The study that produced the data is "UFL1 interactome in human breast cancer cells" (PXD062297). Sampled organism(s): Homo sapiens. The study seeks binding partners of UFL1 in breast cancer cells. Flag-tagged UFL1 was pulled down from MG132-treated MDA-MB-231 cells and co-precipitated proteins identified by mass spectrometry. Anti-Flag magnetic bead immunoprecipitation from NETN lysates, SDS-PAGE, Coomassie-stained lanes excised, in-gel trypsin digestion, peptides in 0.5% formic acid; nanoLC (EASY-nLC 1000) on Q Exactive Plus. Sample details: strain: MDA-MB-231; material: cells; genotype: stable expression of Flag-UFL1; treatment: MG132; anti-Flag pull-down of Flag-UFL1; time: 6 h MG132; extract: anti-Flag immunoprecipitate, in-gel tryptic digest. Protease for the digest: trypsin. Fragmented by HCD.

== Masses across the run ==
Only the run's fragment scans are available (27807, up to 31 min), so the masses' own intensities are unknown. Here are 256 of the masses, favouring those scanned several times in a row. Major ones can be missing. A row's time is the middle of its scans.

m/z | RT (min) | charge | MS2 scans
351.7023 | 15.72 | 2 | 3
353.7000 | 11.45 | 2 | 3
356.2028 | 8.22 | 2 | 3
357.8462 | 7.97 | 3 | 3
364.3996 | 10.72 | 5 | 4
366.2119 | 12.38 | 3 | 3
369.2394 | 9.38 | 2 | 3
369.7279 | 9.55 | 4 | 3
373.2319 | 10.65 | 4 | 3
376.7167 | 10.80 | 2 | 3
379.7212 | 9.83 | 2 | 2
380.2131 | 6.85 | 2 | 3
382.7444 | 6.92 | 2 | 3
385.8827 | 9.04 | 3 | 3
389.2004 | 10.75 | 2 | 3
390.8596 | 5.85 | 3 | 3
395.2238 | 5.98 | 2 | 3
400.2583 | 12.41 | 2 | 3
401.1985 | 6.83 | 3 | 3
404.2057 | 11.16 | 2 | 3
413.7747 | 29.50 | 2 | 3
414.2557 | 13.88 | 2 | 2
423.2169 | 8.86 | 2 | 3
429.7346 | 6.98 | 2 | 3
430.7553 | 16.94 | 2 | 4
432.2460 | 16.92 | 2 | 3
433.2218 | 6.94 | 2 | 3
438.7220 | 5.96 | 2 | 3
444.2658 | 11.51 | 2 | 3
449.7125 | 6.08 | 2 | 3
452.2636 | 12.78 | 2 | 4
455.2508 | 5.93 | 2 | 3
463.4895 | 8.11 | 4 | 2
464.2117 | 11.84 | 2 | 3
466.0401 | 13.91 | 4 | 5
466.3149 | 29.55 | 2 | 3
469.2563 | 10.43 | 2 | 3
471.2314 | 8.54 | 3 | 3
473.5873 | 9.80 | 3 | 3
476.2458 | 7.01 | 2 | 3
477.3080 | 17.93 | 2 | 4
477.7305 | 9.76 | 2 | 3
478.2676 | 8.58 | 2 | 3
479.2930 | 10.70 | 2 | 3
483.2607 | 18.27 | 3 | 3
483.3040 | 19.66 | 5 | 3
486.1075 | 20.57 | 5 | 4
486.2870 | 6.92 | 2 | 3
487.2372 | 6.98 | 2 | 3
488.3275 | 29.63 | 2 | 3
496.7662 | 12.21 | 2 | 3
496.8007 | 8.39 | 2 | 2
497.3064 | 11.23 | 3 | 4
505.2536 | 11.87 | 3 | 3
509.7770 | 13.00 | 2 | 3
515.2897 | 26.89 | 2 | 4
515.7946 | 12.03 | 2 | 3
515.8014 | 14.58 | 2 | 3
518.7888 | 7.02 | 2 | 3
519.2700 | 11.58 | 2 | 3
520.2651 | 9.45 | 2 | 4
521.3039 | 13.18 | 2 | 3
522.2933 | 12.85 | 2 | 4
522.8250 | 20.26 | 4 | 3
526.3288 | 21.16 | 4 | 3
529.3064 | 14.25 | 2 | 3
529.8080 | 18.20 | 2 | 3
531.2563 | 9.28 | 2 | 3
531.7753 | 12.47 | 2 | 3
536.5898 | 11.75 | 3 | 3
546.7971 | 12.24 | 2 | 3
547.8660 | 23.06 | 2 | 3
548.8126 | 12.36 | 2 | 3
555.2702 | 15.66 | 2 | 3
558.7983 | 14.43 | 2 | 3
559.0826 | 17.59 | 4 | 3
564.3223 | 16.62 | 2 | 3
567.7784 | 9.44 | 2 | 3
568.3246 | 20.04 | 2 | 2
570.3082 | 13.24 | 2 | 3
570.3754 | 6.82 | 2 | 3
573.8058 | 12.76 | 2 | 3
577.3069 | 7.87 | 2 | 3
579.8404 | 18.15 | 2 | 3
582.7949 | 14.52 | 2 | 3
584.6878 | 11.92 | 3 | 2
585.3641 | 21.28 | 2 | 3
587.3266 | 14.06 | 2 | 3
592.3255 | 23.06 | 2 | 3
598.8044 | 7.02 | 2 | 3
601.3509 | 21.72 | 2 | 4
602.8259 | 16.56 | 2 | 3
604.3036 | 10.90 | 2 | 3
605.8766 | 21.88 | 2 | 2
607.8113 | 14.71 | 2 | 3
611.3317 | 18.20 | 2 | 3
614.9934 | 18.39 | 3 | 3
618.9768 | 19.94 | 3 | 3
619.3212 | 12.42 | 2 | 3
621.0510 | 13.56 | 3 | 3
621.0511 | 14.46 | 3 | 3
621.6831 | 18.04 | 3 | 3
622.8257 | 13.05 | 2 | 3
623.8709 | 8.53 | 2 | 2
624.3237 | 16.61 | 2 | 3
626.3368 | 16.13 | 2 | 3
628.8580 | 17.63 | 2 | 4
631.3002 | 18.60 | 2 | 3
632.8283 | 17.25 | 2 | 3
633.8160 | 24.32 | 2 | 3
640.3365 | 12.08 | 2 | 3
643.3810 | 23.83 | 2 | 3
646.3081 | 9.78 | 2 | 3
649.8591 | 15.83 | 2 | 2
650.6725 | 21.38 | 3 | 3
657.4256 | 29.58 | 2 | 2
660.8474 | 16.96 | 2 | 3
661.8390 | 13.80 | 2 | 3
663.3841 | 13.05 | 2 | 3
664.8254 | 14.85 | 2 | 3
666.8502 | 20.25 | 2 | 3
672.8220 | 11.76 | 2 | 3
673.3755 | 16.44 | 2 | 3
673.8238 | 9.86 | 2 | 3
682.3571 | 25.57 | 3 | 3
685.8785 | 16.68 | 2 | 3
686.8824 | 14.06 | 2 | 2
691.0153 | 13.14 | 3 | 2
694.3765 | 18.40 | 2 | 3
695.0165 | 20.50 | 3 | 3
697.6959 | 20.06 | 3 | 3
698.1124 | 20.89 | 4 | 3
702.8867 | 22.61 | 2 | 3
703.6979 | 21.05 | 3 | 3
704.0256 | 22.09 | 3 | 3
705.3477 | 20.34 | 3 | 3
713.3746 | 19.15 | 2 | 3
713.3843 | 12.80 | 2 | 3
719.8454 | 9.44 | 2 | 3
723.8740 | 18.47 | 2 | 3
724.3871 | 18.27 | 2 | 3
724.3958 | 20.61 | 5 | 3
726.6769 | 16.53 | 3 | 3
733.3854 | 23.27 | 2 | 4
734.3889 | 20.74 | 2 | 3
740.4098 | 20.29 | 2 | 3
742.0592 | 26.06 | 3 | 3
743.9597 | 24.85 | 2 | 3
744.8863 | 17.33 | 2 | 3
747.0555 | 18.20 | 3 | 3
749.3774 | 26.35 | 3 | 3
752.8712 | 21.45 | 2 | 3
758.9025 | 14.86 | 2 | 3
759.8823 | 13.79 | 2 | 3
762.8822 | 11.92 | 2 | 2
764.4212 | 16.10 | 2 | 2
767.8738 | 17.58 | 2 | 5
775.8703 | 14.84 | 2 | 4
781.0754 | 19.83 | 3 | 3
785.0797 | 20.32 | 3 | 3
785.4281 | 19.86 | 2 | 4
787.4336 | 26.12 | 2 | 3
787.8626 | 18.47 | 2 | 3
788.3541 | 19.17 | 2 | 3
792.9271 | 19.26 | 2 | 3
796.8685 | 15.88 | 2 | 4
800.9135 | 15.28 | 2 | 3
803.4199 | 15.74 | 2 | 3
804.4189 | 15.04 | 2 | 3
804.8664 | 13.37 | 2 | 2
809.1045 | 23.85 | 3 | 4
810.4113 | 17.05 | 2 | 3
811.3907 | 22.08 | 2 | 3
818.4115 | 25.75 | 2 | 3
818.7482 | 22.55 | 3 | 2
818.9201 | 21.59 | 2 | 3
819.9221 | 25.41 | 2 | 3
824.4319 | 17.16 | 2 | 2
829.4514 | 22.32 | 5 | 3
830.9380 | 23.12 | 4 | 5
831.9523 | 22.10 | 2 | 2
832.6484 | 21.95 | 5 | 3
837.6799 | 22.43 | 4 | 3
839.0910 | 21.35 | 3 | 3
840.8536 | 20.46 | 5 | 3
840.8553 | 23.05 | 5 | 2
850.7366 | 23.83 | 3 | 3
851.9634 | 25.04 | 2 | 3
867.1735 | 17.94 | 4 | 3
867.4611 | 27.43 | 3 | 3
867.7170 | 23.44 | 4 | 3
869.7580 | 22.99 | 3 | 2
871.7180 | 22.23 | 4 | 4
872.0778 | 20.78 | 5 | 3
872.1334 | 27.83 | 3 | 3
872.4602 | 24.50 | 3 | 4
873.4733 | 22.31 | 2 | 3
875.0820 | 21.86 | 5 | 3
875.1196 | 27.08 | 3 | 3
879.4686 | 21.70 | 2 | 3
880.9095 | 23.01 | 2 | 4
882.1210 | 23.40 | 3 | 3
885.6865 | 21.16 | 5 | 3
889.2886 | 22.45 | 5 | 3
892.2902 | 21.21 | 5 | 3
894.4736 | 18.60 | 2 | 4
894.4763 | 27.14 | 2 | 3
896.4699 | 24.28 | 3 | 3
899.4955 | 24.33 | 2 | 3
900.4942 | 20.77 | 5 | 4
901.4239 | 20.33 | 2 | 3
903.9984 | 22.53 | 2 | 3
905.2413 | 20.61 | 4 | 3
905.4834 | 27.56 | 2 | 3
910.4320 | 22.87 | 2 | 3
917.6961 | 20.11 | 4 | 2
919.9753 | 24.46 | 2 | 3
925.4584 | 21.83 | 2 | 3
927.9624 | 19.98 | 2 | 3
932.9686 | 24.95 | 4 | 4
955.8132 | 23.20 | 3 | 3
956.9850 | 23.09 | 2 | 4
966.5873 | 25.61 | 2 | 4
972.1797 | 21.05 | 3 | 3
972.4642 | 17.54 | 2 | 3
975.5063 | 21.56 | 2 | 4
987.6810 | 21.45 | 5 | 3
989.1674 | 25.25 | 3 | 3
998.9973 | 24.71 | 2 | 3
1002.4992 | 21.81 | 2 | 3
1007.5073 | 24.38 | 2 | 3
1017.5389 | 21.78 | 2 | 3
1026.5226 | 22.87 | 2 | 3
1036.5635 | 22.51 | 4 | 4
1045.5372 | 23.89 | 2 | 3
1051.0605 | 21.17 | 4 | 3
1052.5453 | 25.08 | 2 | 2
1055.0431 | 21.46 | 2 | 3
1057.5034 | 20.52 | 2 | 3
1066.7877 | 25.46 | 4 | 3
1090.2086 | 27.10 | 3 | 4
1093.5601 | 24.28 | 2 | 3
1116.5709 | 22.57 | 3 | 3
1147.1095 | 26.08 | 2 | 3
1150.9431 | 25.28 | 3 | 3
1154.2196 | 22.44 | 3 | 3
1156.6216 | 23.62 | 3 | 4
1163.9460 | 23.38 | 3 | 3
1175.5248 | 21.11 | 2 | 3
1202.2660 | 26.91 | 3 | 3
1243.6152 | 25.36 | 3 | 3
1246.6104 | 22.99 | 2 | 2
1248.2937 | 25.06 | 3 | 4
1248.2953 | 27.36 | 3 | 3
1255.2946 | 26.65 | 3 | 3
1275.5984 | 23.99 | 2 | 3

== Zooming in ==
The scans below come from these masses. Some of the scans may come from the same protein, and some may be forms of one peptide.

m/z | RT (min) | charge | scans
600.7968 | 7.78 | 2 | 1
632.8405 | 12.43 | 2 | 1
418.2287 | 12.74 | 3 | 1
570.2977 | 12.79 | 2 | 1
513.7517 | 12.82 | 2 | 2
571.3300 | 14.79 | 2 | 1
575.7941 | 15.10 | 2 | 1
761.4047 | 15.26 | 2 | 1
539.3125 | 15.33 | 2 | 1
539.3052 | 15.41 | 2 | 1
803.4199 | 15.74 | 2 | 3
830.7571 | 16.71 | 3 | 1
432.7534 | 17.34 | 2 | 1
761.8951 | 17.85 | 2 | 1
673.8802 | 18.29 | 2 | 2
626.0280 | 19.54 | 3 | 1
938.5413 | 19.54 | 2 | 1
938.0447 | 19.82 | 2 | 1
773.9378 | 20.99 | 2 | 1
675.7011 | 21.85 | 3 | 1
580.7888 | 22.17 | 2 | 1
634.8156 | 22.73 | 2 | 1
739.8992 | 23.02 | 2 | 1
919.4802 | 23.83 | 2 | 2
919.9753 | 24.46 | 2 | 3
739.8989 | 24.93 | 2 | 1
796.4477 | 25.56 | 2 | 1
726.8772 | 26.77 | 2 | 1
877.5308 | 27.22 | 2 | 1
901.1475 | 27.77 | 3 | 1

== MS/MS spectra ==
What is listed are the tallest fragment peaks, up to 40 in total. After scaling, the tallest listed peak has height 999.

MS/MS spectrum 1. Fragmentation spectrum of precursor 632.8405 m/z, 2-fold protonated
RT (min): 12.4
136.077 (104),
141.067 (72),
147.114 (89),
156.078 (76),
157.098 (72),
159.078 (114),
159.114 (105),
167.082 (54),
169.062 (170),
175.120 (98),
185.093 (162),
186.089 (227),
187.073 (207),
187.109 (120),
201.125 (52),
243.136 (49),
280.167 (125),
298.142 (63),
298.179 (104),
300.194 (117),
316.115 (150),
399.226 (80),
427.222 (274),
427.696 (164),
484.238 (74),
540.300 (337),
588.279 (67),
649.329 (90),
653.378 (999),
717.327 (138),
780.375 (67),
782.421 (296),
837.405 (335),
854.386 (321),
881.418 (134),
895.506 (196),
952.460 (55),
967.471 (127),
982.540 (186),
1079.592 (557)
Matches:
- GQPSLEPAAAAPR (confidence 0.99)
Interpreted peaks: 157.098: PS-CO internal, 167.082: PS-H2O internal, 169.062: b2-NH3, 175.120: y1, 185.093: PS internal, 186.089: b2, 201.125: SL internal, 243.136: LE internal, 280.167: PSL-H2O internal, 298.142: EPA internal, 298.179: PSL internal, 427.222: PSLE internal, 540.300: y11++, 653.378: y7, 782.421: y8, 895.506: y9, 982.540: y10, 1079.592: y11

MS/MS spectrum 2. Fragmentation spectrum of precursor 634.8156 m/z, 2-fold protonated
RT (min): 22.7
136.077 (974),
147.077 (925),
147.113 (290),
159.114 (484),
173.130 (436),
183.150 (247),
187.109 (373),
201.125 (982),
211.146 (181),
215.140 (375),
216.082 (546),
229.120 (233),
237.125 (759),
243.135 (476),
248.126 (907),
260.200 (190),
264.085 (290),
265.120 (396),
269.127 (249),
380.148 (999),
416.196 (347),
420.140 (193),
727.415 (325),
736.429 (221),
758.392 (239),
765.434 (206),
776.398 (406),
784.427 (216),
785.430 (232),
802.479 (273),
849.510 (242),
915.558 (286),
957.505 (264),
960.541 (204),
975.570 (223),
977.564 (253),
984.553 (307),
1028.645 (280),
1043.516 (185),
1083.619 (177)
Matches:
- TYDLPGNFLTQ (confidence 0.99)
Interpreted peaks: 136.077: immonium Y, 147.077: y1, 237.125: a2, 248.126: y2, 265.120: b2, 269.127: PGN internal, 380.148: b3, 416.196: PGNF internal, 758.392: y7-H2O, 776.398: y7

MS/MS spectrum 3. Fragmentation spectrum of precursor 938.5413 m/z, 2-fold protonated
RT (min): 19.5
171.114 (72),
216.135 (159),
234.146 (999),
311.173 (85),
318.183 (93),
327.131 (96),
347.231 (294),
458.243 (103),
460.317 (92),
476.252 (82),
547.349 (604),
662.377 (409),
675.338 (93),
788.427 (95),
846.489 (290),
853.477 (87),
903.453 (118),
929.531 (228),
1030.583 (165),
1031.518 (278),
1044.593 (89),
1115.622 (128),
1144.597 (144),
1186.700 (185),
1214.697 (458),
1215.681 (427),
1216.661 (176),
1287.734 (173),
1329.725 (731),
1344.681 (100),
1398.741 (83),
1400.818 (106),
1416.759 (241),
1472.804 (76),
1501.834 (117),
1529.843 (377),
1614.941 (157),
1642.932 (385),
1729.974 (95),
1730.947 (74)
Matches:
- GLFSAITRPTAVN[Deamidated]SLISK (confidence 0.99)
Interpreted peaks: 171.114: b2, 216.135: y2-H2O, 234.146: y2, 318.183: b3, 347.231: y3, 458.243: b5-H2O, 460.317: y4, 476.252: b5, 547.349: y5, 662.377: y6, 846.489: b8, 853.477: y16++, 929.531: prec-H2O++, 1030.583: y10, 1044.593: b10, 1115.622: b11, 1186.700: a12, 1214.697: b12, 1287.734: y12, 1329.725: b13, 1398.741: b14-H2O, 1400.818: y13, 1416.759: b14, 1529.843: b15, 1614.941: a16, 1642.932: b16, 1729.974: b17

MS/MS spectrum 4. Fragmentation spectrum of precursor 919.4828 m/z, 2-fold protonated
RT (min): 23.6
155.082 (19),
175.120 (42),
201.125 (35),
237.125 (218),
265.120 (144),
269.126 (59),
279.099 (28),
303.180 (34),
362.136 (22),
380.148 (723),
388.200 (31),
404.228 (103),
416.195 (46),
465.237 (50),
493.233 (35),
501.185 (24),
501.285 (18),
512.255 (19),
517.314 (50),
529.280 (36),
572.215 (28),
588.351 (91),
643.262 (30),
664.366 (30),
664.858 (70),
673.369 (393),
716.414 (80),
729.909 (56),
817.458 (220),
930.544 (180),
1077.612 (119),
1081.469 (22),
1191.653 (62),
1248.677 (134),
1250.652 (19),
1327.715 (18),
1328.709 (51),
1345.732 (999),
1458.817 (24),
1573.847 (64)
Compared with scan 2, the neutral mass is about 569.33 Da heavier. The peaks in common include scan 2's b2 and b3. Moved by the same mass: that scan's y1 to 716.414 (y6 here), y2 to 817.458 (y7 here), y7 to 1345.732 (y12 here).
Matches:
- TYDLPGNFLTQALTQR (confidence 0.99)
Interpreted peaks: 155.082: PG internal, 175.120: y1, 237.125: a2, 265.120: b2, 269.126: PGN internal, 279.099: YD internal, 303.180: y2, 362.136: b3-H2O, 380.148: b3, 404.228: y3, 416.195: PGNF internal, 465.237: a4, 493.233: b4, 517.314: y4, 529.280: PGNFL internal, 588.351: y5, 664.366: y12-H2O++, 664.858: y12-NH3++, 673.369: y12++, 716.414: y6, 729.909: y13++, 817.458: y7, 930.544: y8, 1077.612: y9, 1191.653: y10, 1248.677: y11, 1327.715: y12-H2O, 1328.709: y12-NH3, 1345.732: y12, 1458.817: y13, 1573.847: y14

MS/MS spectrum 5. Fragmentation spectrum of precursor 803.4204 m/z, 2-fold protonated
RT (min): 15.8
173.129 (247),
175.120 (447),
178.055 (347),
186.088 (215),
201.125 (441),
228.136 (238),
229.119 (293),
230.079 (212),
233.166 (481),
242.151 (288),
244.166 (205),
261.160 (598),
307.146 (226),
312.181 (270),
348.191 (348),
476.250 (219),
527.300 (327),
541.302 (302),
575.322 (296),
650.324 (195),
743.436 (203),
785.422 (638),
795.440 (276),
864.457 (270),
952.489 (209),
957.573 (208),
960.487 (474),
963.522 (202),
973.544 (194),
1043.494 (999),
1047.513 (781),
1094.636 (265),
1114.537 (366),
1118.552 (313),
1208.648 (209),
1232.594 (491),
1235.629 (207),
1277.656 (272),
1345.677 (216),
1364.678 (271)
Matches:
- LQESGQVTISELC[Propionamide]K (confidence 0.35)
- something unlisted (confidence 0.65)
Interpreted peaks: 242.151: b2, 650.324: y5, 864.457: y7, 963.522: y8, 1235.629: y11, 1364.678: y12

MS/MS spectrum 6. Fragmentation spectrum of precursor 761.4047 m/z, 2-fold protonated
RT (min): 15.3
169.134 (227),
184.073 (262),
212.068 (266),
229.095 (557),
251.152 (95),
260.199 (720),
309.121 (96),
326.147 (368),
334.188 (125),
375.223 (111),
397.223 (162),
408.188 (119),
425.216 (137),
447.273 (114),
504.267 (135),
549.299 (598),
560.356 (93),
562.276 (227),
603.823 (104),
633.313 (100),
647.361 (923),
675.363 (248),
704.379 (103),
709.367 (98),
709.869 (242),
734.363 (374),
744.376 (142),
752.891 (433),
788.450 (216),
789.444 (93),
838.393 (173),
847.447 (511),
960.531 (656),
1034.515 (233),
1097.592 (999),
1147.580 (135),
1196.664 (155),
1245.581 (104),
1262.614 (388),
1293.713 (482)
Matches:
- NNPVHLITEEDLK (confidence 0.99)
Interpreted peaks: 212.068: b2-NH3, 229.095: b2, 251.152: HL internal, 260.199: y2, 309.121: b3-NH3, 326.147: b3, 334.188: PVH internal, 375.223: y3, 397.223: a4, 408.188: b4-NH3, 425.216: b4, 447.273: PVHL internal, 504.267: y4, 549.299: y9++, 560.356: PVHLI internal, 562.276: b5, 633.313: y5, 647.361: y11++, 675.363: b6, 704.379: y12++, 734.363: y6, 752.891: prec-NH3++, 788.450: b7, 847.447: y7, 960.531: y8, 1097.592: y9, 1147.580: b10, 1196.664: y10, 1245.581: b11-NH3, 1262.614: b11, 1293.713: y11

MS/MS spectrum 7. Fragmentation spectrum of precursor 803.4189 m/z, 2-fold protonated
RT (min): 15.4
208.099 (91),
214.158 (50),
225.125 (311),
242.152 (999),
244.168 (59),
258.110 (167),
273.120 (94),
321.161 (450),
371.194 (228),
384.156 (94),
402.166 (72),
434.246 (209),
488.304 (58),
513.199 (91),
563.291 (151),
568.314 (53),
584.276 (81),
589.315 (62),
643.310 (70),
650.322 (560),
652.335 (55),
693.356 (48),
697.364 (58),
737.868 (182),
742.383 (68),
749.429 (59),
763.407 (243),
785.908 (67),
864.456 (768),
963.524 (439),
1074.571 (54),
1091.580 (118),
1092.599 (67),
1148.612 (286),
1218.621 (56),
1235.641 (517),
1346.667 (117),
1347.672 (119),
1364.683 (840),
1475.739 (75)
Matches:
- LQESGQVTISELC[Propionamide]K (confidence 0.75)
- something unlisted (confidence 0.25)
Interpreted peaks: 214.158: a2, 225.125: b2-NH3, 242.152: b2, 258.110: QE internal, 273.120: SGQ internal, 321.161: y2, 371.194: b3, 402.166: QESG internal, 434.246: y3, 563.291: y4, 643.310: b6, 650.322: y5, 737.868: y13-H2O++, 742.383: b7, 763.407: y6, 864.456: y7, 963.524: y8, 1091.580: y9, 1148.612: y10, 1218.621: y11-NH3, 1235.641: y11, 1346.667: y12-H2O, 1347.672: y12-H2O isotope, 1364.683: y12

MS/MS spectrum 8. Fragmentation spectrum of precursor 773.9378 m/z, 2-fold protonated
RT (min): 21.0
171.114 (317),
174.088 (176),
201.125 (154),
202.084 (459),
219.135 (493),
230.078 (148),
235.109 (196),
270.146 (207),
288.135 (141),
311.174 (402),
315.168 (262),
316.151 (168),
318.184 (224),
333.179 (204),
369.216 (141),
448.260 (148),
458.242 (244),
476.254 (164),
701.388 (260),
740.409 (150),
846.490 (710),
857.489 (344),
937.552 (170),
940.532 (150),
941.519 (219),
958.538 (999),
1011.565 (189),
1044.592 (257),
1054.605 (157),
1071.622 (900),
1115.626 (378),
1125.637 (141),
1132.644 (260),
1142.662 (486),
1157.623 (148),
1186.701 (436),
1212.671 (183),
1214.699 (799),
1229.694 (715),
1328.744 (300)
Compared with scan 3, the neutral mass is about 329.21 Da lighter. Recurring here: that scan's b2, b3, b5, b8, b10, b11 and b12. Moved by the same mass: that scan's y6 to 333.179 (y3 here), y10 to 701.388 (y7 here), y12 to 958.538 (y9 here), y13 to 1071.622 (y10 here).
Matches:
- GLFSAITRPTAVNSL (confidence 0.99)
Interpreted peaks: 171.114: b2, 174.088: NS-CO internal, 201.125: y2-H2O, 202.084: NS internal, 219.135: y2, 235.109: FS internal, 270.146: PTA internal, 315.168: y3-H2O, 316.151: y3-NH3, 318.184: b3, 333.179: y3, 369.216: PTAV internal, 448.260: a5, 458.242: b5-H2O, 476.254: b5, 701.388: y7, 846.490: b8, 857.489: y8, 940.532: y9-H2O, 941.519: y9-NH3, 958.538: y9, 1044.592: b10, 1054.605: y10-NH3, 1071.622: y10, 1115.626: b11, 1125.637: y11-NH3, 1142.662: y11, 1186.701: a12, 1212.671: y12-NH3, 1214.699: b12, 1229.694: y12, 1328.744: b13

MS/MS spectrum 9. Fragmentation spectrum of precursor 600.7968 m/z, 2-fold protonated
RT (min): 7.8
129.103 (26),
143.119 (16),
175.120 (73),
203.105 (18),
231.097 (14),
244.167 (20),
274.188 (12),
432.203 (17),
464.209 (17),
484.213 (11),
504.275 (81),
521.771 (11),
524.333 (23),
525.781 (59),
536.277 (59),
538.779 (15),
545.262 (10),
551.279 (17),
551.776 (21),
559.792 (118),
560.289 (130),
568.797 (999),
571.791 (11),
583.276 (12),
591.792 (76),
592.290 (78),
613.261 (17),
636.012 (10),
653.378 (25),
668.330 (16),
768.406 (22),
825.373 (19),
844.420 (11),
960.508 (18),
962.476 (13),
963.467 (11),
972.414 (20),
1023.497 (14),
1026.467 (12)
Matches:
- EM[Oxidation]RDELHVR (confidence 0.99)
Interpreted peaks: 175.120: y1, 274.188: y2, 464.209: b7++, 504.275: y8-CH4SO++, 524.333: y4, 536.277: y8++, 568.797: prec-CH4SO++, 591.792: prec-H2O++, 592.290: prec-NH3++, 613.261: b5-CH4SO, 653.378: y5, 768.406: y6, 962.476: b8-CH4SO, 1026.467: b8

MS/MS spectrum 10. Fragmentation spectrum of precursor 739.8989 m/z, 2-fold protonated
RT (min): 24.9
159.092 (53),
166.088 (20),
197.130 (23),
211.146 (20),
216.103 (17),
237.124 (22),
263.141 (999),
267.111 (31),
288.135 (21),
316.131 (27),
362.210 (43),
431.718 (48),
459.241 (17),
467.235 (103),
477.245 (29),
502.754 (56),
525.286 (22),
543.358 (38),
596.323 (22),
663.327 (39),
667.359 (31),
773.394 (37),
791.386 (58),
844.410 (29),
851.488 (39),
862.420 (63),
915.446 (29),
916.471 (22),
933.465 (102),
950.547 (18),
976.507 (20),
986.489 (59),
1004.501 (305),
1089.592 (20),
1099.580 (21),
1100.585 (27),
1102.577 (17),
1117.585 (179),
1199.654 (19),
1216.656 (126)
Matches:
- EHPLWQAAAIVPF (confidence 0.99)
Interpreted peaks: 159.092: immonium W, 166.088: y1, 197.130: VP internal, 211.146: PL internal, 263.141: y2, 267.111: b2, 362.210: y3, 431.718: b7++, 459.241: b4-H2O, 467.235: b8++, 477.245: b4, 502.754: b9++, 525.286: PLWQ internal, 596.323: PLWQA internal, 663.327: b5, 667.359: PLWQAA internal, 791.386: b6, 844.410: b7-H2O, 862.420: b7, 915.446: b8-H2O, 933.465: b8, 976.507: a9, 986.489: b9-H2O, 1004.501: b9, 1089.592: a10, 1099.580: b10-H2O, 1100.585: b10-H2O isotope, 1117.585: b10, 1216.656: b11

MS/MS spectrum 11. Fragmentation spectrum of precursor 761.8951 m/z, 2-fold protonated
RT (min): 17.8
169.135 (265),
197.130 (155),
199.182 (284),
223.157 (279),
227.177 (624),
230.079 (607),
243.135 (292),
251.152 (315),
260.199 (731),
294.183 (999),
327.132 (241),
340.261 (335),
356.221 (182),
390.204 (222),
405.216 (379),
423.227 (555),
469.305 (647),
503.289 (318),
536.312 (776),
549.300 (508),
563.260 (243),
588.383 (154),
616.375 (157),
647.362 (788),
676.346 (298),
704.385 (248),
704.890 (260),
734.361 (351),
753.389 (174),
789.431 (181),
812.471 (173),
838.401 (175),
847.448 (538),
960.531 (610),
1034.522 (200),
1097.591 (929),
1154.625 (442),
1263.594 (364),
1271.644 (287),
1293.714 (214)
Relative to scan 6, this peptide measures about 0.98 Da heavier. Shared peaks include scan 6's y6, y7, y8, y9, y9++, y11, y11++ and y12++. Moved by the same mass: that scan's b2 to 230.079, b3 to 327.132, b5 to 563.260, b6 to 676.346, b7 to 789.431.
Matches:
- N[Deamidated]NPVHLITEEDLK (confidence 0.85)
- NN[Deamidated]PVHLITEEDLK (confidence 0.10)
These differ only in where the modification sits.
Interpreted peaks (first sequence): 169.135: PV-CO internal, 197.130: PV internal, 199.182: LI-CO internal, 223.157: HL-CO internal, 227.177: LI internal, 230.079: b2, 251.152: HL internal, 260.199: y2, 327.132: b3, 549.300: y9++, 563.260: b5, 647.362: y11++, 676.346: b6, 704.385: y12++, 704.890: y12++ isotope, 734.361: y6, 753.389: prec-NH3++, 789.431: b7, 847.448: y7, 960.531: y8, 1097.591: y9, 1263.594: b11, 1293.714: y11

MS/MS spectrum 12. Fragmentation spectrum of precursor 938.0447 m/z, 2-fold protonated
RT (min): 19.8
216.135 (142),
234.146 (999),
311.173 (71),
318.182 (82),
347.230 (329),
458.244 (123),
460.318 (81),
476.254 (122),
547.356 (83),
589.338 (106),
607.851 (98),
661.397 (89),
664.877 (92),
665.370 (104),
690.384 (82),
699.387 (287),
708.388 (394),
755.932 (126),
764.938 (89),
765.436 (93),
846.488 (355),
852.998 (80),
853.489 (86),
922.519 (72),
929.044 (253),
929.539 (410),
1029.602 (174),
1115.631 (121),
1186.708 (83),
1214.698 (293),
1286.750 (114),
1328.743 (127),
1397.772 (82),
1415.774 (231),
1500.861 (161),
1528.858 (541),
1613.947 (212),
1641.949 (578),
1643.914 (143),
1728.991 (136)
Relative to scan 3, the neutral mass is about 0.99 Da lighter. Shared peaks include scan 3's b5, b8, b11, b12, y2, y3, y4 and y5. Shifted by that mass: that scan's b13 to 1328.743, b14 to 1415.774, b15 to 1528.858, b16 to 1641.949, b17 to 1728.991.
Matches:
- GLFSAITRPTAVNSLISK (confidence 0.99)
Interpreted peaks: 216.135: y2-H2O, 234.146: y2, 318.182: b3, 347.230: y3, 458.244: b5-H2O, 460.318: y4, 476.254: b5, 547.356: y5, 589.338: b6, 607.851: b12++, 661.397: y6, 664.877: b13++, 690.384: b7, 699.387: b14-H2O++, 708.388: b14++, 755.932: b15-H2O++, 764.938: b15++, 765.436: b15++ isotope, 846.488: b8, 852.998: y16++, 929.044: prec-H2O++, 929.539: prec-NH3++, 1029.602: y10, 1115.631: b11, 1186.708: a12, 1214.698: b12, 1286.750: y12, 1328.743: b13, 1397.772: b14-H2O, 1415.774: b14, 1500.861: a15, 1528.858: b15, 1613.947: a16, 1641.949: b16, 1728.991: b17

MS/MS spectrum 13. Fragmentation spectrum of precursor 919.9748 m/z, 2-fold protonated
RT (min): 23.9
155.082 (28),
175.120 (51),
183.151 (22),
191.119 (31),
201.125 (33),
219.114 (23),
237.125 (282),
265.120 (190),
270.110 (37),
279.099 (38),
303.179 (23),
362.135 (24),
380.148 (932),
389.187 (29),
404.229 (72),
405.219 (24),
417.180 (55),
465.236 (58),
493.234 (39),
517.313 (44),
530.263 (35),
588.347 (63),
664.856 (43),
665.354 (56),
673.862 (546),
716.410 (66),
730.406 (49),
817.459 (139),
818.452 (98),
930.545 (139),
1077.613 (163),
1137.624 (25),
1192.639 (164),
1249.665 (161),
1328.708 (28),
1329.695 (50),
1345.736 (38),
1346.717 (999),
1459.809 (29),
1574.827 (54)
Against scan 4, the neutral mass is about 0.98 Da heavier. Shared peaks include that scan's y2, y3, y4, y5, y6, y7, y8 and y9. Moved by the same mass, divided by the ion's charge: scan 4's y10 to 1192.639, y11 to 1249.665, y12 to 1346.717, y12++ to 673.862, y13 to 1459.809.
Matches:
- TYDLPGN[Deamidated]FLTQALTQR (confidence 0.99)
Interpreted peaks: 155.082: PG internal, 175.120: y1, 237.125: a2, 265.120: b2, 270.110: PGN[Deamidated] internal, 279.099: YD internal, 303.179: y2, 362.135: b3-H2O, 380.148: b3, 404.229: y3, 417.180: PGN[Deamidated]F internal, 465.236: a4, 493.234: b4, 517.313: y4, 530.263: PGN[Deamidated]FL internal, 588.347: y5, 664.856: y12-H2O++, 665.354: y12-NH3++, 673.862: y12++, 716.410: y6, 730.406: y13++, 817.459: y7, 930.545: y8, 1077.613: y9, 1192.639: y10, 1249.665: y11, 1328.708: y12-H2O, 1329.695: y12-NH3, 1346.717: y12, 1459.809: y13, 1574.827: y14

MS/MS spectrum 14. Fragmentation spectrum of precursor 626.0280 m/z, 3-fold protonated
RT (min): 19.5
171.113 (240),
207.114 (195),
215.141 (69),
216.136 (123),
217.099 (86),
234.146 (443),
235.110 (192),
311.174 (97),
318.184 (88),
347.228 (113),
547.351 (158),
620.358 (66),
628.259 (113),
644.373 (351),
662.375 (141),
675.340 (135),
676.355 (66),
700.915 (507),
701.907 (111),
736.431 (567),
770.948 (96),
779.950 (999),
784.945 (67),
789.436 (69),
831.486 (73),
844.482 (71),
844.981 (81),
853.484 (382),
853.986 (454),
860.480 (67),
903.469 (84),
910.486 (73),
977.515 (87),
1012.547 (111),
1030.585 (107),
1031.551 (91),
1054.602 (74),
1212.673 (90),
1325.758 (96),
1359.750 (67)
Same neutral mass as scan 3, at another charge and at about the same time. Recurring here: scan 3's b2, b3, y2, y3, y5, y6, y10 and y16++.
Matches:
- GLFSAITRPTAVN[Deamidated]SLISK (confidence 0.99)
Interpreted peaks: 171.113: b2, 207.114: FS-CO internal, 215.141: IT internal, 216.136: y2-H2O, 217.099: FS-H2O internal, 234.146: y2, 235.110: FS internal, 318.184: b3, 347.228: y3, 547.351: y5, 620.358: prec-NH3+++, 644.373: y12++, 662.375: y6, 700.915: y13++, 736.431: y14++, 770.948: y15-H2O++, 779.950: y15++, 844.482: y16-H2O++, 844.981: y16-H2O++ isotope, 853.484: y16++, 853.986: y16++ isotope, 1030.585: y10

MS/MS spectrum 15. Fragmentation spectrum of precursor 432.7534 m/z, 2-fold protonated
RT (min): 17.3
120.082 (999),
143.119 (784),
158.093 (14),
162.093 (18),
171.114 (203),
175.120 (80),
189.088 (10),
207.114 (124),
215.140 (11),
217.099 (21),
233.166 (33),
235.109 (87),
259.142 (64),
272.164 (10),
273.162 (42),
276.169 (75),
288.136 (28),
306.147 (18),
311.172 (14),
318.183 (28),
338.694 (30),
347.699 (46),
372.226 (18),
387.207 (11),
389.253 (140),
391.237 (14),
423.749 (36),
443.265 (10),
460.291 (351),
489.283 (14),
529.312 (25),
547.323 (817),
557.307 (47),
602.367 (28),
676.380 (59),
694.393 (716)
Compared with scan 8, this peptide measures about 682.37 Da lighter. The peaks in common include that scan's b2 and b3. Moved by the same mass: that scan's y8 to 175.120 (y1 here), y9 to 276.169 (y2 here), y10 to 389.253 (y3 here), y11 to 460.291 (y4 here), y12 to 547.323 (y5 here).
Matches:
- GLFSAITR (confidence 0.99)
Interpreted peaks: 120.082: immonium F, 143.119: a2, 158.093: y1-NH3, 171.114: b2, 175.120: y1, 207.114: FS-CO internal, 215.140: IT internal, 217.099: FS-H2O internal, 235.109: FS internal, 259.142: y2-NH3, 272.164: SAI internal, 276.169: y2, 288.136: FSA-H2O internal, 306.147: FSA internal, 318.183: b3, 338.694: y6-H2O++, 347.699: y6++, 372.226: y3-NH3, 387.207: b4-H2O, 389.253: y3, 423.749: prec-H2O++, 443.265: y4-NH3, 460.291: y4, 529.312: y5-H2O, 547.323: y5, 676.380: y6-H2O, 694.393: y6

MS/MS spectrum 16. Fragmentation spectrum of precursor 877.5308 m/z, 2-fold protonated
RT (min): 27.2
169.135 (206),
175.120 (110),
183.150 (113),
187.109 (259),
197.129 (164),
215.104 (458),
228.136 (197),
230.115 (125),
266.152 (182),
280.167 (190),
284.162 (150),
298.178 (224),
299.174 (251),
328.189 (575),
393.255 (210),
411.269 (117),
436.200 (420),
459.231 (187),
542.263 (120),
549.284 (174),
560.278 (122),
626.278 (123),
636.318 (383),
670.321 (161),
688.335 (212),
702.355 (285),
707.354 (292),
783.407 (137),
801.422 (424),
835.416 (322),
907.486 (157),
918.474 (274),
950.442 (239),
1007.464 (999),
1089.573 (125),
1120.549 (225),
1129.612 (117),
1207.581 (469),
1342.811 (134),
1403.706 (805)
Matches:
- VQALTTNLNLILEALK (confidence 0.60)
- something unlisted (confidence 0.40)
Interpreted peaks: 228.136: b2, 299.174: b3, 1342.811: y12

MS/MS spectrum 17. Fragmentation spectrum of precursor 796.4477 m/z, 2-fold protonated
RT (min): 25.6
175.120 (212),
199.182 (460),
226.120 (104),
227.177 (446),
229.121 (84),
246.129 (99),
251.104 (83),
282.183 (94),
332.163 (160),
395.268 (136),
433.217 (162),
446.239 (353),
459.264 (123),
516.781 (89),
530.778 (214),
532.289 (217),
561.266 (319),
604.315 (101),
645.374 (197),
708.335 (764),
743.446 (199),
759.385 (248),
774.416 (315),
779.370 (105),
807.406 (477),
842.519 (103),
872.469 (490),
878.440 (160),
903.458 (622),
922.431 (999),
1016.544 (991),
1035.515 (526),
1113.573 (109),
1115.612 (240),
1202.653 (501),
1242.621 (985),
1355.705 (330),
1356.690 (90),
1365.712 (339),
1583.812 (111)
Matches:
- LLYSVLEELVNSGR (confidence 0.90)
Interpreted peaks: 175.120: y1, 199.182: a2, 227.177: b2, 433.217: y4, 459.264: b4-H2O, 532.289: y5, 645.374: y6, 774.416: y7, 903.458: y8, 1016.544: y9, 1115.612: y10, 1202.653: y11, 1365.712: y12

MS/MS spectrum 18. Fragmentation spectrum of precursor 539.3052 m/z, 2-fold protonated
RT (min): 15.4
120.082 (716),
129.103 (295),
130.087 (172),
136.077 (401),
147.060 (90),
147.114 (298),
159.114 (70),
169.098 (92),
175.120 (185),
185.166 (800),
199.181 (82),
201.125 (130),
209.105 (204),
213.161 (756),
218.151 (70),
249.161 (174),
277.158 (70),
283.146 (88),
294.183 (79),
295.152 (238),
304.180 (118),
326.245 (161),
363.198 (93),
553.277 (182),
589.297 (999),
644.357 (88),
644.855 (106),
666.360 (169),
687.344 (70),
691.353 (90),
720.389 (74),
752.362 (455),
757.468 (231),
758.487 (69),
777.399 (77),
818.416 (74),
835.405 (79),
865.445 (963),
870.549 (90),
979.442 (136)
Matches:
- LVLYPETSR (confidence 0.99)
Interpreted peaks: 136.077: immonium Y, 175.120: y1, 185.166: a2, 213.161: b2, 249.161: LY-CO internal, 277.158: LY internal, 295.152: y5++, 326.245: b3, 363.198: y3, 589.297: y5, 752.362: y6, 865.445: y7

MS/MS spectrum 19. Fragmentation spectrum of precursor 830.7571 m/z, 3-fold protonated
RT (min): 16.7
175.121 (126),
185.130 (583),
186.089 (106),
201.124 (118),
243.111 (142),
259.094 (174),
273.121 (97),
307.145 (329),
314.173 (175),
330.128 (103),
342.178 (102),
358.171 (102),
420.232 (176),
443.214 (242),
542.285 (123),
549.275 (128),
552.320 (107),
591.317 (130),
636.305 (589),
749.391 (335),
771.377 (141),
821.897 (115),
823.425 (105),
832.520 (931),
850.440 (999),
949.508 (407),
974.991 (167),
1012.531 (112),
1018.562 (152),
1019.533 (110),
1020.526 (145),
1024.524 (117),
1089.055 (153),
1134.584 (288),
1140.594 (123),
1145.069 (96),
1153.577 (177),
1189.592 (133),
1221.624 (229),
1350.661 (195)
Matches:
- LAEEVNDKLQESGQVTISELC[Carbamidomethyl]K (confidence 0.99)
Interpreted peaks: 185.130: b2, 186.089: GQ internal, 201.124: VT internal, 259.094: EE internal, 273.121: SGQ internal, 307.145: y2, 314.173: b3, 358.171: NDK internal, 420.232: y3, 443.214: b4, 542.285: b5, 549.275: y4, 636.305: y5, 749.391: y6, 771.377: b14++, 850.440: y7, 949.508: y8, 974.991: y17++, 1012.531: b9, 1024.524: y18++, 1089.055: y19++, 1134.584: y10, 1140.594: b10, 1145.069: y20-NH3++, 1153.577: y20++, 1221.624: y11, 1350.661: y12

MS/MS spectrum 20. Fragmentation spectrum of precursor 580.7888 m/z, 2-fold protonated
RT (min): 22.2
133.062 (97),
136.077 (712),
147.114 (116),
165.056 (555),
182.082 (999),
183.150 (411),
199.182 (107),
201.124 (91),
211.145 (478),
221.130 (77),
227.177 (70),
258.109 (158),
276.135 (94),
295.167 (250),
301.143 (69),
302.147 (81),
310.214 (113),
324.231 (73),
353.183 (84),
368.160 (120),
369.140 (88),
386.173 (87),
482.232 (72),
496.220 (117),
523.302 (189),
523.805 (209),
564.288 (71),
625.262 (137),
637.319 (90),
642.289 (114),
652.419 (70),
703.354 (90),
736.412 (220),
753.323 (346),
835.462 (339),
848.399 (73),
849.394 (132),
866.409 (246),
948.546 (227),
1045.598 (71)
Matches:
- YGFQEQLLY (confidence 0.99)
Interpreted peaks: 136.077: immonium Y, 182.082: y1, 199.182: LL-CO internal, 227.177: LL internal, 258.109: QE internal, 276.135: FQ internal, 295.167: y2, 368.160: b3, 496.220: b4, 625.262: b5, 753.323: b6, 848.399: b7-H2O, 849.394: b7-NH3, 866.409: b7

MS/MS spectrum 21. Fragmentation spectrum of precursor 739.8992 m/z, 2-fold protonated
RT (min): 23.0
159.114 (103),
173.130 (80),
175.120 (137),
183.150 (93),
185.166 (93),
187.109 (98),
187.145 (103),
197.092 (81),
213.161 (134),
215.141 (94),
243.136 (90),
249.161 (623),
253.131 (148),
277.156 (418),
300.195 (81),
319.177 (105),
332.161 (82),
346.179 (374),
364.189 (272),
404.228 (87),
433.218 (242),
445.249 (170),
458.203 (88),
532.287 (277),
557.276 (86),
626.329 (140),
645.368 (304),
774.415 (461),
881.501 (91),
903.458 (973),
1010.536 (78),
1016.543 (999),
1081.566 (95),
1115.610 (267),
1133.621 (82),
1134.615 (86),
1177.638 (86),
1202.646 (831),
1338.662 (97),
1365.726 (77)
Against scan 17, the neutral mass is about 113.10 Da lighter. The peaks in common include scan 17's y4, y5, y6, y7, y8, y9, y10 and y11.
Matches:
- LYSVLEELVNSGR (confidence 0.99)
Interpreted peaks: 159.114: SV-CO internal, 175.120: y1, 185.166: VL-CO internal, 187.109: SV internal, 213.161: VL internal, 215.141: LE-CO internal, 243.136: LE internal, 249.161: a2, 277.156: b2, 300.195: SVL internal, 319.177: y3, 346.179: b3-H2O, 364.189: b3, 433.218: y4, 445.249: b4-H2O, 532.287: y5, 645.368: y6, 774.415: y7, 903.458: y8, 1016.543: y9, 1115.610: y10, 1202.646: y11

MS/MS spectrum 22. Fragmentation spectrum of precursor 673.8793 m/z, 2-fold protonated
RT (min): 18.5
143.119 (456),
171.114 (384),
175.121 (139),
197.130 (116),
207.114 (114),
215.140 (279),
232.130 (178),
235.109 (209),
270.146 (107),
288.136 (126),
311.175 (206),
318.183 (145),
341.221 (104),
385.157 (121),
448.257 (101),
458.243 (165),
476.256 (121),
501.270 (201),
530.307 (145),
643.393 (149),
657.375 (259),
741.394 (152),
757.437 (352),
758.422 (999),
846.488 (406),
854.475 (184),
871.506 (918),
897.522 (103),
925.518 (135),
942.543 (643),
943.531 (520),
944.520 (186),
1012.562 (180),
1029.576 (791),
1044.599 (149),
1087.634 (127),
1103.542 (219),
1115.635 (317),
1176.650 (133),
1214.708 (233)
Against scan 8, the neutral mass is about 200.12 Da lighter. The peaks in common include that scan's b2, b3, b5, b8, b10, b11 and b12. Moved by the same mass: scan 8's y7 to 501.270 (y5 here), y8 to 657.375 (y6 here), y9 to 758.422 (y7 here), y10 to 871.506 (y8 here), y11 to 942.543 (y9 here).
Matches:
- GLFSAITRPTAVN (confidence 0.99)
Interpreted peaks: 143.119: a2, 171.114: b2, 197.130: IT-H2O internal, 207.114: FS-CO internal, 215.140: IT internal, 232.130: y2, 235.109: FS internal, 270.146: PTA internal, 318.183: b3, 448.257: a5, 458.243: b5-H2O, 476.256: b5, 501.270: y5, 657.375: y6, 741.394: y7-NH3, 758.422: y7, 846.488: b8, 854.475: y8-NH3, 871.506: y8, 925.518: b9-H2O, 942.543: y9, 943.531: b9, 1012.562: y10-NH3, 1029.576: y10, 1044.599: b10, 1087.634: a11, 1115.635: b11, 1176.650: y11, 1214.708: b12

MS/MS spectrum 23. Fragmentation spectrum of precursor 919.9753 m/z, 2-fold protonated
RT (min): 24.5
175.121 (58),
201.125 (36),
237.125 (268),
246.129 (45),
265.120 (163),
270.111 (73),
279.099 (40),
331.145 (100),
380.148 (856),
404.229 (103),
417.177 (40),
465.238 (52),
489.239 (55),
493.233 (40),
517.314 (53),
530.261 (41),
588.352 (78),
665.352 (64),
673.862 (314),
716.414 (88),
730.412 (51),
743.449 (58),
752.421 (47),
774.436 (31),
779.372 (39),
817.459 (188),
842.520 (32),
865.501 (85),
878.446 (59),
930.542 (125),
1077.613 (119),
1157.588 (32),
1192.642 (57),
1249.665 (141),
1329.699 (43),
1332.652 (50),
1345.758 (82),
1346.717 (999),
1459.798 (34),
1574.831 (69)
Same precursor as scan 13. Shared peaks include that scan's y9, y10, y11, y12, y12++, y13, y13++ and y14.
Matches:
- TYDLPGN[Deamidated]FLTQALTQR (confidence 0.99)
Interpreted peaks: 175.121: y1, 237.125: a2, 265.120: b2, 270.111: PGN[Deamidated] internal, 279.099: YD internal, 380.148: b3, 404.229: y3, 465.238: a4, 489.239: YDLP internal, 493.233: b4, 517.314: y4, 530.261: PGN[Deamidated]FL internal, 588.352: y5, 665.352: y12-NH3++, 673.862: y12++, 716.414: y6, 730.412: y13++, 817.459: y7, 930.542: y8, 1077.613: y9, 1192.642: y10, 1249.665: y11, 1329.699: y12-NH3, 1346.717: y12, 1459.798: y13, 1574.831: y14

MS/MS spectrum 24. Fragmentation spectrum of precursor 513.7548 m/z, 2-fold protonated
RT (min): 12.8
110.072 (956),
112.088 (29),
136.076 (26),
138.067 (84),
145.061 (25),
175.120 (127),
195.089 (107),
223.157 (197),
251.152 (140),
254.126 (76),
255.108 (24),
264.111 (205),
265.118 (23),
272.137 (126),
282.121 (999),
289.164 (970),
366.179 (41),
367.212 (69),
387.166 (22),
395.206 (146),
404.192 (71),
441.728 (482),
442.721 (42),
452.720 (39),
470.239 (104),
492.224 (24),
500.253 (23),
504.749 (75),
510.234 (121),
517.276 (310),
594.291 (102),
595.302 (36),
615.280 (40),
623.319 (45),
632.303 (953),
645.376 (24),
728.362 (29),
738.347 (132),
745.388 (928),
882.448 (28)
Matches:
- SGHIDLDNR (confidence 0.99)
Interpreted peaks: 110.072: immonium H, 112.088: immonium R-NH3, 145.061: b2, 175.120: y1, 195.089: GH internal, 223.157: HI-CO internal, 251.152: HI internal, 254.126: a3, 264.111: b3-H2O, 272.137: y2-NH3, 282.121: b3, 289.164: y2, 366.179: HID internal, 367.212: a4, 387.166: y3-NH3, 395.206: b4, 404.192: y3, 441.728: y7++, 470.239: y8++, 492.224: b5-H2O, 500.253: y4-NH3, 504.749: prec-H2O++, 510.234: b5, 517.276: y4, 615.280: y5-NH3, 623.319: b6, 632.303: y5, 728.362: y6-NH3, 738.347: b7, 745.388: y6, 882.448: y7

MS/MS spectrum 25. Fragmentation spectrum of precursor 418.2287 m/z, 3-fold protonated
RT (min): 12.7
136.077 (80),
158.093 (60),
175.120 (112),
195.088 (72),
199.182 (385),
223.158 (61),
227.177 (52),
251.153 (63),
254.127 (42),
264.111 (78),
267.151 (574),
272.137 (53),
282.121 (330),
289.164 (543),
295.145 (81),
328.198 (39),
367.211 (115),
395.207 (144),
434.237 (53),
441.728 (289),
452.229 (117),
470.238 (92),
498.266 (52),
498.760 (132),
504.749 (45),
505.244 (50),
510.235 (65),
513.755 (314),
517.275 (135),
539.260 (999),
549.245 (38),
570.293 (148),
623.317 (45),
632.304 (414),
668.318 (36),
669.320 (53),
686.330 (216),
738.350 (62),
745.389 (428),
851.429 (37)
Against scan 24, the neutral mass is about 226.17 Da heavier. Recurring here: that scan's y1, y2, y4, y5, y6, y7++ and y8++.
Matches:
- IISGHIDLDNR (confidence 0.99)
Interpreted peaks: 158.093: y1-NH3, 175.120: y1, 195.088: GH internal, 199.182: a2, 223.158: HI-CO internal, 227.177: b2, 251.153: HI internal, 264.111: SGH-H2O internal, 272.137: y2-NH3, 282.121: SGH internal, 289.164: y2, 441.728: y7++, 470.238: y8++, 504.749: y9-H2O++, 505.244: y9-NH3++, 513.755: y9++, 517.275: y4, 570.293: y10++, 632.304: y5, 745.389: y6
Another precursor seems to contribute: FFSGYGR/2 at m/z 417.20, with 295.145: b2, 395.207: y3, 452.229: y4, 539.260: y5, 686.330: y6

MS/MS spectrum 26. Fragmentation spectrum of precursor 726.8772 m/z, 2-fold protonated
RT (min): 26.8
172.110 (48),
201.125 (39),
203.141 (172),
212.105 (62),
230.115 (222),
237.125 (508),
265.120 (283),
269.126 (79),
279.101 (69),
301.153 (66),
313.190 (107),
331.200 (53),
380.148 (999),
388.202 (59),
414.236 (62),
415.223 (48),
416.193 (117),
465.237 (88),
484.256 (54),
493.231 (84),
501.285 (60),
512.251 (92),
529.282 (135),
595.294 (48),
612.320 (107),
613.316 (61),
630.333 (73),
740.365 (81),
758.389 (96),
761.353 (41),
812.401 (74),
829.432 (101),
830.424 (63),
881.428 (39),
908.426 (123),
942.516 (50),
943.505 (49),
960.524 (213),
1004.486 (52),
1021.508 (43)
Compared with scan 2, the neutral mass is about 184.12 Da heavier. The peaks in common include that scan's b2 and b3. Moved by the same mass: that scan's y1 to 331.200 (y3 here), y7 to 960.524 (y9 here).
Matches:
- TYDLPGNFLTQAL (confidence 0.99)
Interpreted peaks: 203.141: y2, 212.105: TQ-H2O internal, 230.115: TQ internal, 237.125: a2, 265.120: b2, 269.126: PGN internal, 279.101: YD internal, 301.153: TQA internal, 313.190: y3-H2O, 331.200: y3, 380.148: b3, 414.236: y4-H2O, 415.223: y4-NH3, 416.193: PGNF internal, 465.237: a4, 493.231: b4, 529.282: PGNFL internal, 630.333: PGNFLT internal, 761.353: b7, 908.426: b8, 942.516: y9-H2O, 943.505: y9-NH3, 960.524: y9, 1004.486: b9-NH3, 1021.508: b9

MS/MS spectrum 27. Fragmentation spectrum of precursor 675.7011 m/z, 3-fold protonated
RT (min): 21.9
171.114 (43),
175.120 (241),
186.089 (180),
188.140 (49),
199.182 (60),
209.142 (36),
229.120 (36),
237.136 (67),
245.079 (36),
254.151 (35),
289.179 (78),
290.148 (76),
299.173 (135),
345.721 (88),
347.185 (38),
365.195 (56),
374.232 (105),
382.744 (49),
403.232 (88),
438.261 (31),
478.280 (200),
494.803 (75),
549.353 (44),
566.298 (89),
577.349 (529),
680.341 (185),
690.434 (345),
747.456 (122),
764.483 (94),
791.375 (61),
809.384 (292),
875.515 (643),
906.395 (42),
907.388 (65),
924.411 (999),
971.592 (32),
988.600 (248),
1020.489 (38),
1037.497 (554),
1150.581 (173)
Matches:
- HVQLVLGQLIDENYLDR (confidence 0.99)
Interpreted peaks: 171.114: LG internal, 175.120: y1, 186.089: GQ internal, 209.142: a2, 229.120: ID internal, 237.136: b2, 245.079: DE internal, 289.179: b5++, 290.148: y2, 299.173: LGQ internal, 345.721: b6++, 347.185: b3-H2O, 365.195: b3, 374.232: b7++, 403.232: y3, 438.261: b8++, 478.280: b4, 494.803: b9++, 549.353: a5, 566.298: y4, 577.349: b5, 680.341: y5, 690.434: b6, 747.456: b7, 791.375: y6-H2O, 809.384: y6, 875.515: b8, 906.395: y7-H2O, 907.388: y7-NH3, 924.411: y7, 988.600: b9, 1037.497: y8, 1150.581: y9

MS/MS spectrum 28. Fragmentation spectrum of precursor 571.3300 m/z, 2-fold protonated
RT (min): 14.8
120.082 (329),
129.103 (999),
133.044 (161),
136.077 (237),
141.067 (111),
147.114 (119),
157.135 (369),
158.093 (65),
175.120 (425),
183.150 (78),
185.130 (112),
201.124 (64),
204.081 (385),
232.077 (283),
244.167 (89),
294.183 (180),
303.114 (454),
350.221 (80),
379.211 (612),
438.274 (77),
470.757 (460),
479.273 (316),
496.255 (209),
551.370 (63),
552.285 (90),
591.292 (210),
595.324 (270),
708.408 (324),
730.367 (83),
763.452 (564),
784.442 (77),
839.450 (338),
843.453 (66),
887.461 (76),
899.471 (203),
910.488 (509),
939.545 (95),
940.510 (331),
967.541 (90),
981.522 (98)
Matches:
- ALPLRPDGFR (confidence 0.90)
Interpreted peaks: 120.082: immonium F, 157.135: a2, 158.093: y1-NH3, 175.120: y1, 185.130: b2, 379.211: y3, 470.757: y8-NH3++, 479.273: y8++, 551.370: b5, 591.292: y5, 730.367: y6-NH3, 763.452: b7, 843.453: y7-NH3, 939.545: a9, 940.510: y8-NH3, 967.541: b9

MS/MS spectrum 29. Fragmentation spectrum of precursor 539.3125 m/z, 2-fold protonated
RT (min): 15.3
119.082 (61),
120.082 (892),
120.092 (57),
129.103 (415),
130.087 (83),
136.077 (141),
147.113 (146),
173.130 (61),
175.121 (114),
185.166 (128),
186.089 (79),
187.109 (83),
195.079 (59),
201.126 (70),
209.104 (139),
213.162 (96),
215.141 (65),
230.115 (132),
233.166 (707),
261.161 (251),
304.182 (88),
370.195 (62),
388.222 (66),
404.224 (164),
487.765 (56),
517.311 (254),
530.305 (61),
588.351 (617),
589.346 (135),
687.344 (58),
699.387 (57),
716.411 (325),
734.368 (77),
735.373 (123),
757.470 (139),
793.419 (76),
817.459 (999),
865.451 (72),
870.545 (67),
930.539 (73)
Against scan 4, the neutral mass is about 760.34 Da lighter. Shared peaks include that scan's y1, y3, y4, y5, y6, y7 and y8.
Matches:
- FLTQALTQR (confidence 0.99)
Interpreted peaks: 120.082: immonium F, 175.121: y1, 215.141: LT internal, 230.115: TQ internal, 233.166: a2, 261.161: b2, 404.224: y3, 517.311: y4, 530.305: prec-H2O++, 588.351: y5, 699.387: y6-NH3, 716.411: y6, 817.459: y7, 930.539: y8

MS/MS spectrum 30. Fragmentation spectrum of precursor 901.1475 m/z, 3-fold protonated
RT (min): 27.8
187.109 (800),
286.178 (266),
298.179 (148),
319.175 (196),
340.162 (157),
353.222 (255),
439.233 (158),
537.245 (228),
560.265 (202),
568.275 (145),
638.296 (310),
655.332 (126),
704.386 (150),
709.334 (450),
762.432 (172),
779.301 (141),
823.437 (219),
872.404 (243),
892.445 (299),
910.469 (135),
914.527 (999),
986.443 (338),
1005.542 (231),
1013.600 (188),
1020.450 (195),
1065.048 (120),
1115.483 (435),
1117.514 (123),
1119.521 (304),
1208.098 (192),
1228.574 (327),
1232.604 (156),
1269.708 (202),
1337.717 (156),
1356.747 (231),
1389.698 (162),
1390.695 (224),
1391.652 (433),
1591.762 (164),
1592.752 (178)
Matches:
- MFDQQEIQVLISGAQVPISLEDLK (confidence 0.90)
Interpreted peaks: 298.179: PIS internal, 655.332: PISLED internal, 704.386: y6, 779.301: b6, 914.527: y8, 1013.600: y9, 1020.450: b8, 1119.521: b9, 1232.604: b10, 1269.708: y12, 1356.747: y13
Another precursor seems to contribute: SVVPGGGAVEAALSIYLENYATSMGSR/3 at m/z 900.46, with 187.109: b2, 286.178: b3, 319.175: y3, 537.245: y5, 638.296: y6, 709.334: y7, 872.404: y8, 986.443: y9, 1115.483: y10, 1228.574: y11

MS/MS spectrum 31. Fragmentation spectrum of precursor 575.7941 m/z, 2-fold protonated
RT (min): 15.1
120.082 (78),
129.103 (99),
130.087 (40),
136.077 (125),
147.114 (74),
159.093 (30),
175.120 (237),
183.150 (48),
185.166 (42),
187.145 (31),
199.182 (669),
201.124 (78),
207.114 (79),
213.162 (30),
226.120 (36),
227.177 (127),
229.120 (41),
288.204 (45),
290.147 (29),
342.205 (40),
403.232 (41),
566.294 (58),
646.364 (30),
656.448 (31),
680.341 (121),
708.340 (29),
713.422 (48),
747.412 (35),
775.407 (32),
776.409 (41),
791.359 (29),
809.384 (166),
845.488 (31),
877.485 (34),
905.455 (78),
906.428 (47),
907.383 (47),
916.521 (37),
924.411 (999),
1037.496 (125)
Relative to scan 27, this peptide measures about 874.51 Da lighter. The peaks in common include that scan's y1, y2, y3, y4, y5, y6, y7 and y8.
Matches:
- LIDENYLDR (confidence 0.99)
Interpreted peaks: 136.077: immonium Y, 175.120: y1, 199.182: a2, 201.124: ID-CO internal, 227.177: b2, 229.120: ID internal, 290.147: y2, 342.205: b3, 403.232: y3, 566.294: y4, 680.341: y5, 809.384: y6, 907.383: y7-NH3, 924.411: y7, 1037.496: y8

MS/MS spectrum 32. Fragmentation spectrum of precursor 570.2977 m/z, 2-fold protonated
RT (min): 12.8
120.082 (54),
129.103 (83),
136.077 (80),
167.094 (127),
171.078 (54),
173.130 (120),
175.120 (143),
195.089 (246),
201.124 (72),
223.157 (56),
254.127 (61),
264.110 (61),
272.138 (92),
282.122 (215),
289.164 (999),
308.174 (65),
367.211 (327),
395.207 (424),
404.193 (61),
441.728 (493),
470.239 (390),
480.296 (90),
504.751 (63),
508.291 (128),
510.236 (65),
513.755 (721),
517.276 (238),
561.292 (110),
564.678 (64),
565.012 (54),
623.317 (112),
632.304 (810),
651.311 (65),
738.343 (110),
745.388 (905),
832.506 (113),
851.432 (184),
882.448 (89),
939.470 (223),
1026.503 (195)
Against scan 25, the neutral mass is about 113.08 Da lighter. The peaks in common include scan 25's y1, y2, y4, y5, y6, y7++, y8++ and y9++.
Matches:
- ISGHIDLDNR (confidence 0.99)
Interpreted peaks: 167.094: GH-CO internal, 173.130: a2, 175.120: y1, 195.089: GH internal, 201.124: b2, 264.110: SGH-H2O internal, 272.138: y2-NH3, 282.122: SGH internal, 289.164: y2, 308.174: GHI internal, 367.211: a4, 395.207: b4, 404.193: y3, 441.728: y7++, 470.239: y8++, 480.296: a5, 504.751: y9-H2O++, 508.291: b5, 513.755: y9++, 517.276: y4, 561.292: prec-H2O++, 623.317: b6, 632.304: y5, 745.388: y6, 851.432: b8, 882.448: y7, 939.470: y8, 1026.503: y9

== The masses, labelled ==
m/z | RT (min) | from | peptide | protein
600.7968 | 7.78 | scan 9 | EM[Oxidation]RDELHVR | UFL1
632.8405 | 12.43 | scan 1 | GQPSLEPAAAAPR | TOR4A
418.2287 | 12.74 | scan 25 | IISGHIDLDNR | UFL1
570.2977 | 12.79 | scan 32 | ISGHIDLDNR | UFL1
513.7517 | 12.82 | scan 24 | SGHIDLDNR | UFL1
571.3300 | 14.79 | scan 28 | ALPLRPDGFR | TOR4A
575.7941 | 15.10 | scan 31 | LIDENYLDR | UFL1
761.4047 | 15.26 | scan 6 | NNPVHLITEEDLK | UFL1
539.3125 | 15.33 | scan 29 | FLTQALTQR | UFL1
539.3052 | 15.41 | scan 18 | LVLYPETSR | TOR4A
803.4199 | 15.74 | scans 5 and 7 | LQESGQVTISELC[Propionamide]K (uncertain) | UFL1, if the peptide is right
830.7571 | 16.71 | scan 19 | LAEEVNDKLQESGQVTISELC[Carbamidomethyl]K | UFL1
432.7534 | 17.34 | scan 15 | GLFSAITR | UFL1
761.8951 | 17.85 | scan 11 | N[Deamidated]NPVHLITEEDLK (site uncertain) | UFL1
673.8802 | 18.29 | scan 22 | GLFSAITRPTAVN | UFL1
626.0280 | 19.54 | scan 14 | GLFSAITRPTAVN[Deamidated]SLISK | UFL1
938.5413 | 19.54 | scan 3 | GLFSAITRPTAVN[Deamidated]SLISK | UFL1
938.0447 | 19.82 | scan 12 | GLFSAITRPTAVNSLISK | UFL1
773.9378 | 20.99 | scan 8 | GLFSAITRPTAVNSL | UFL1
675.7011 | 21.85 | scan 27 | HVQLVLGQLIDENYLDR | UFL1
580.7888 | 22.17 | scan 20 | YGFQEQLLY | UFL1
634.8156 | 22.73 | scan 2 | TYDLPGNFLTQ | UFL1
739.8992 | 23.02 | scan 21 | LYSVLEELVNSGR | UFL1
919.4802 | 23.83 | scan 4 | TYDLPGNFLTQALTQR | UFL1
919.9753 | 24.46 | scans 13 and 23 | TYDLPGN[Deamidated]FLTQALTQR | UFL1
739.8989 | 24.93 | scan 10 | EHPLWQAAAIVPF | TOR4A
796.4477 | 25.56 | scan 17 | LLYSVLEELVNSGR | UFL1
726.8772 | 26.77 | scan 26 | TYDLPGNFLTQAL | UFL1
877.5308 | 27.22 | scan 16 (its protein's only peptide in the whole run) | VQALTTNLNLILEALK (uncertain) | LARP1B, if the peptide is right (rests on one peptide)
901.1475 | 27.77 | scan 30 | MFDQQEIQVLISGAQVPISLEDLK | UBE3C

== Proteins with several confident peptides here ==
- Scans 1, 10, 18 and 28: 4 peptides of Torsin-4A (TOR4A, Q9NXH8). These scans cover residues 4-16, 99-107, 318-327 and 351-363 of its 423 residues.
- Scans 2, 3, 4, 6, 8, 9, 11, 12, 13, 14, 15, 17, 19, 20, 21, 22, 23, 24, 25, 26, 27, 29, 31 and 32: 19 peptides of E3 UFM1-protein ligase 1 (UFL1, O94874). These scans cover residues 65-73, 106-160, 164-174, 192-229 and 390-402 of its 794 residues. Scans 5 and 7 may belong here too.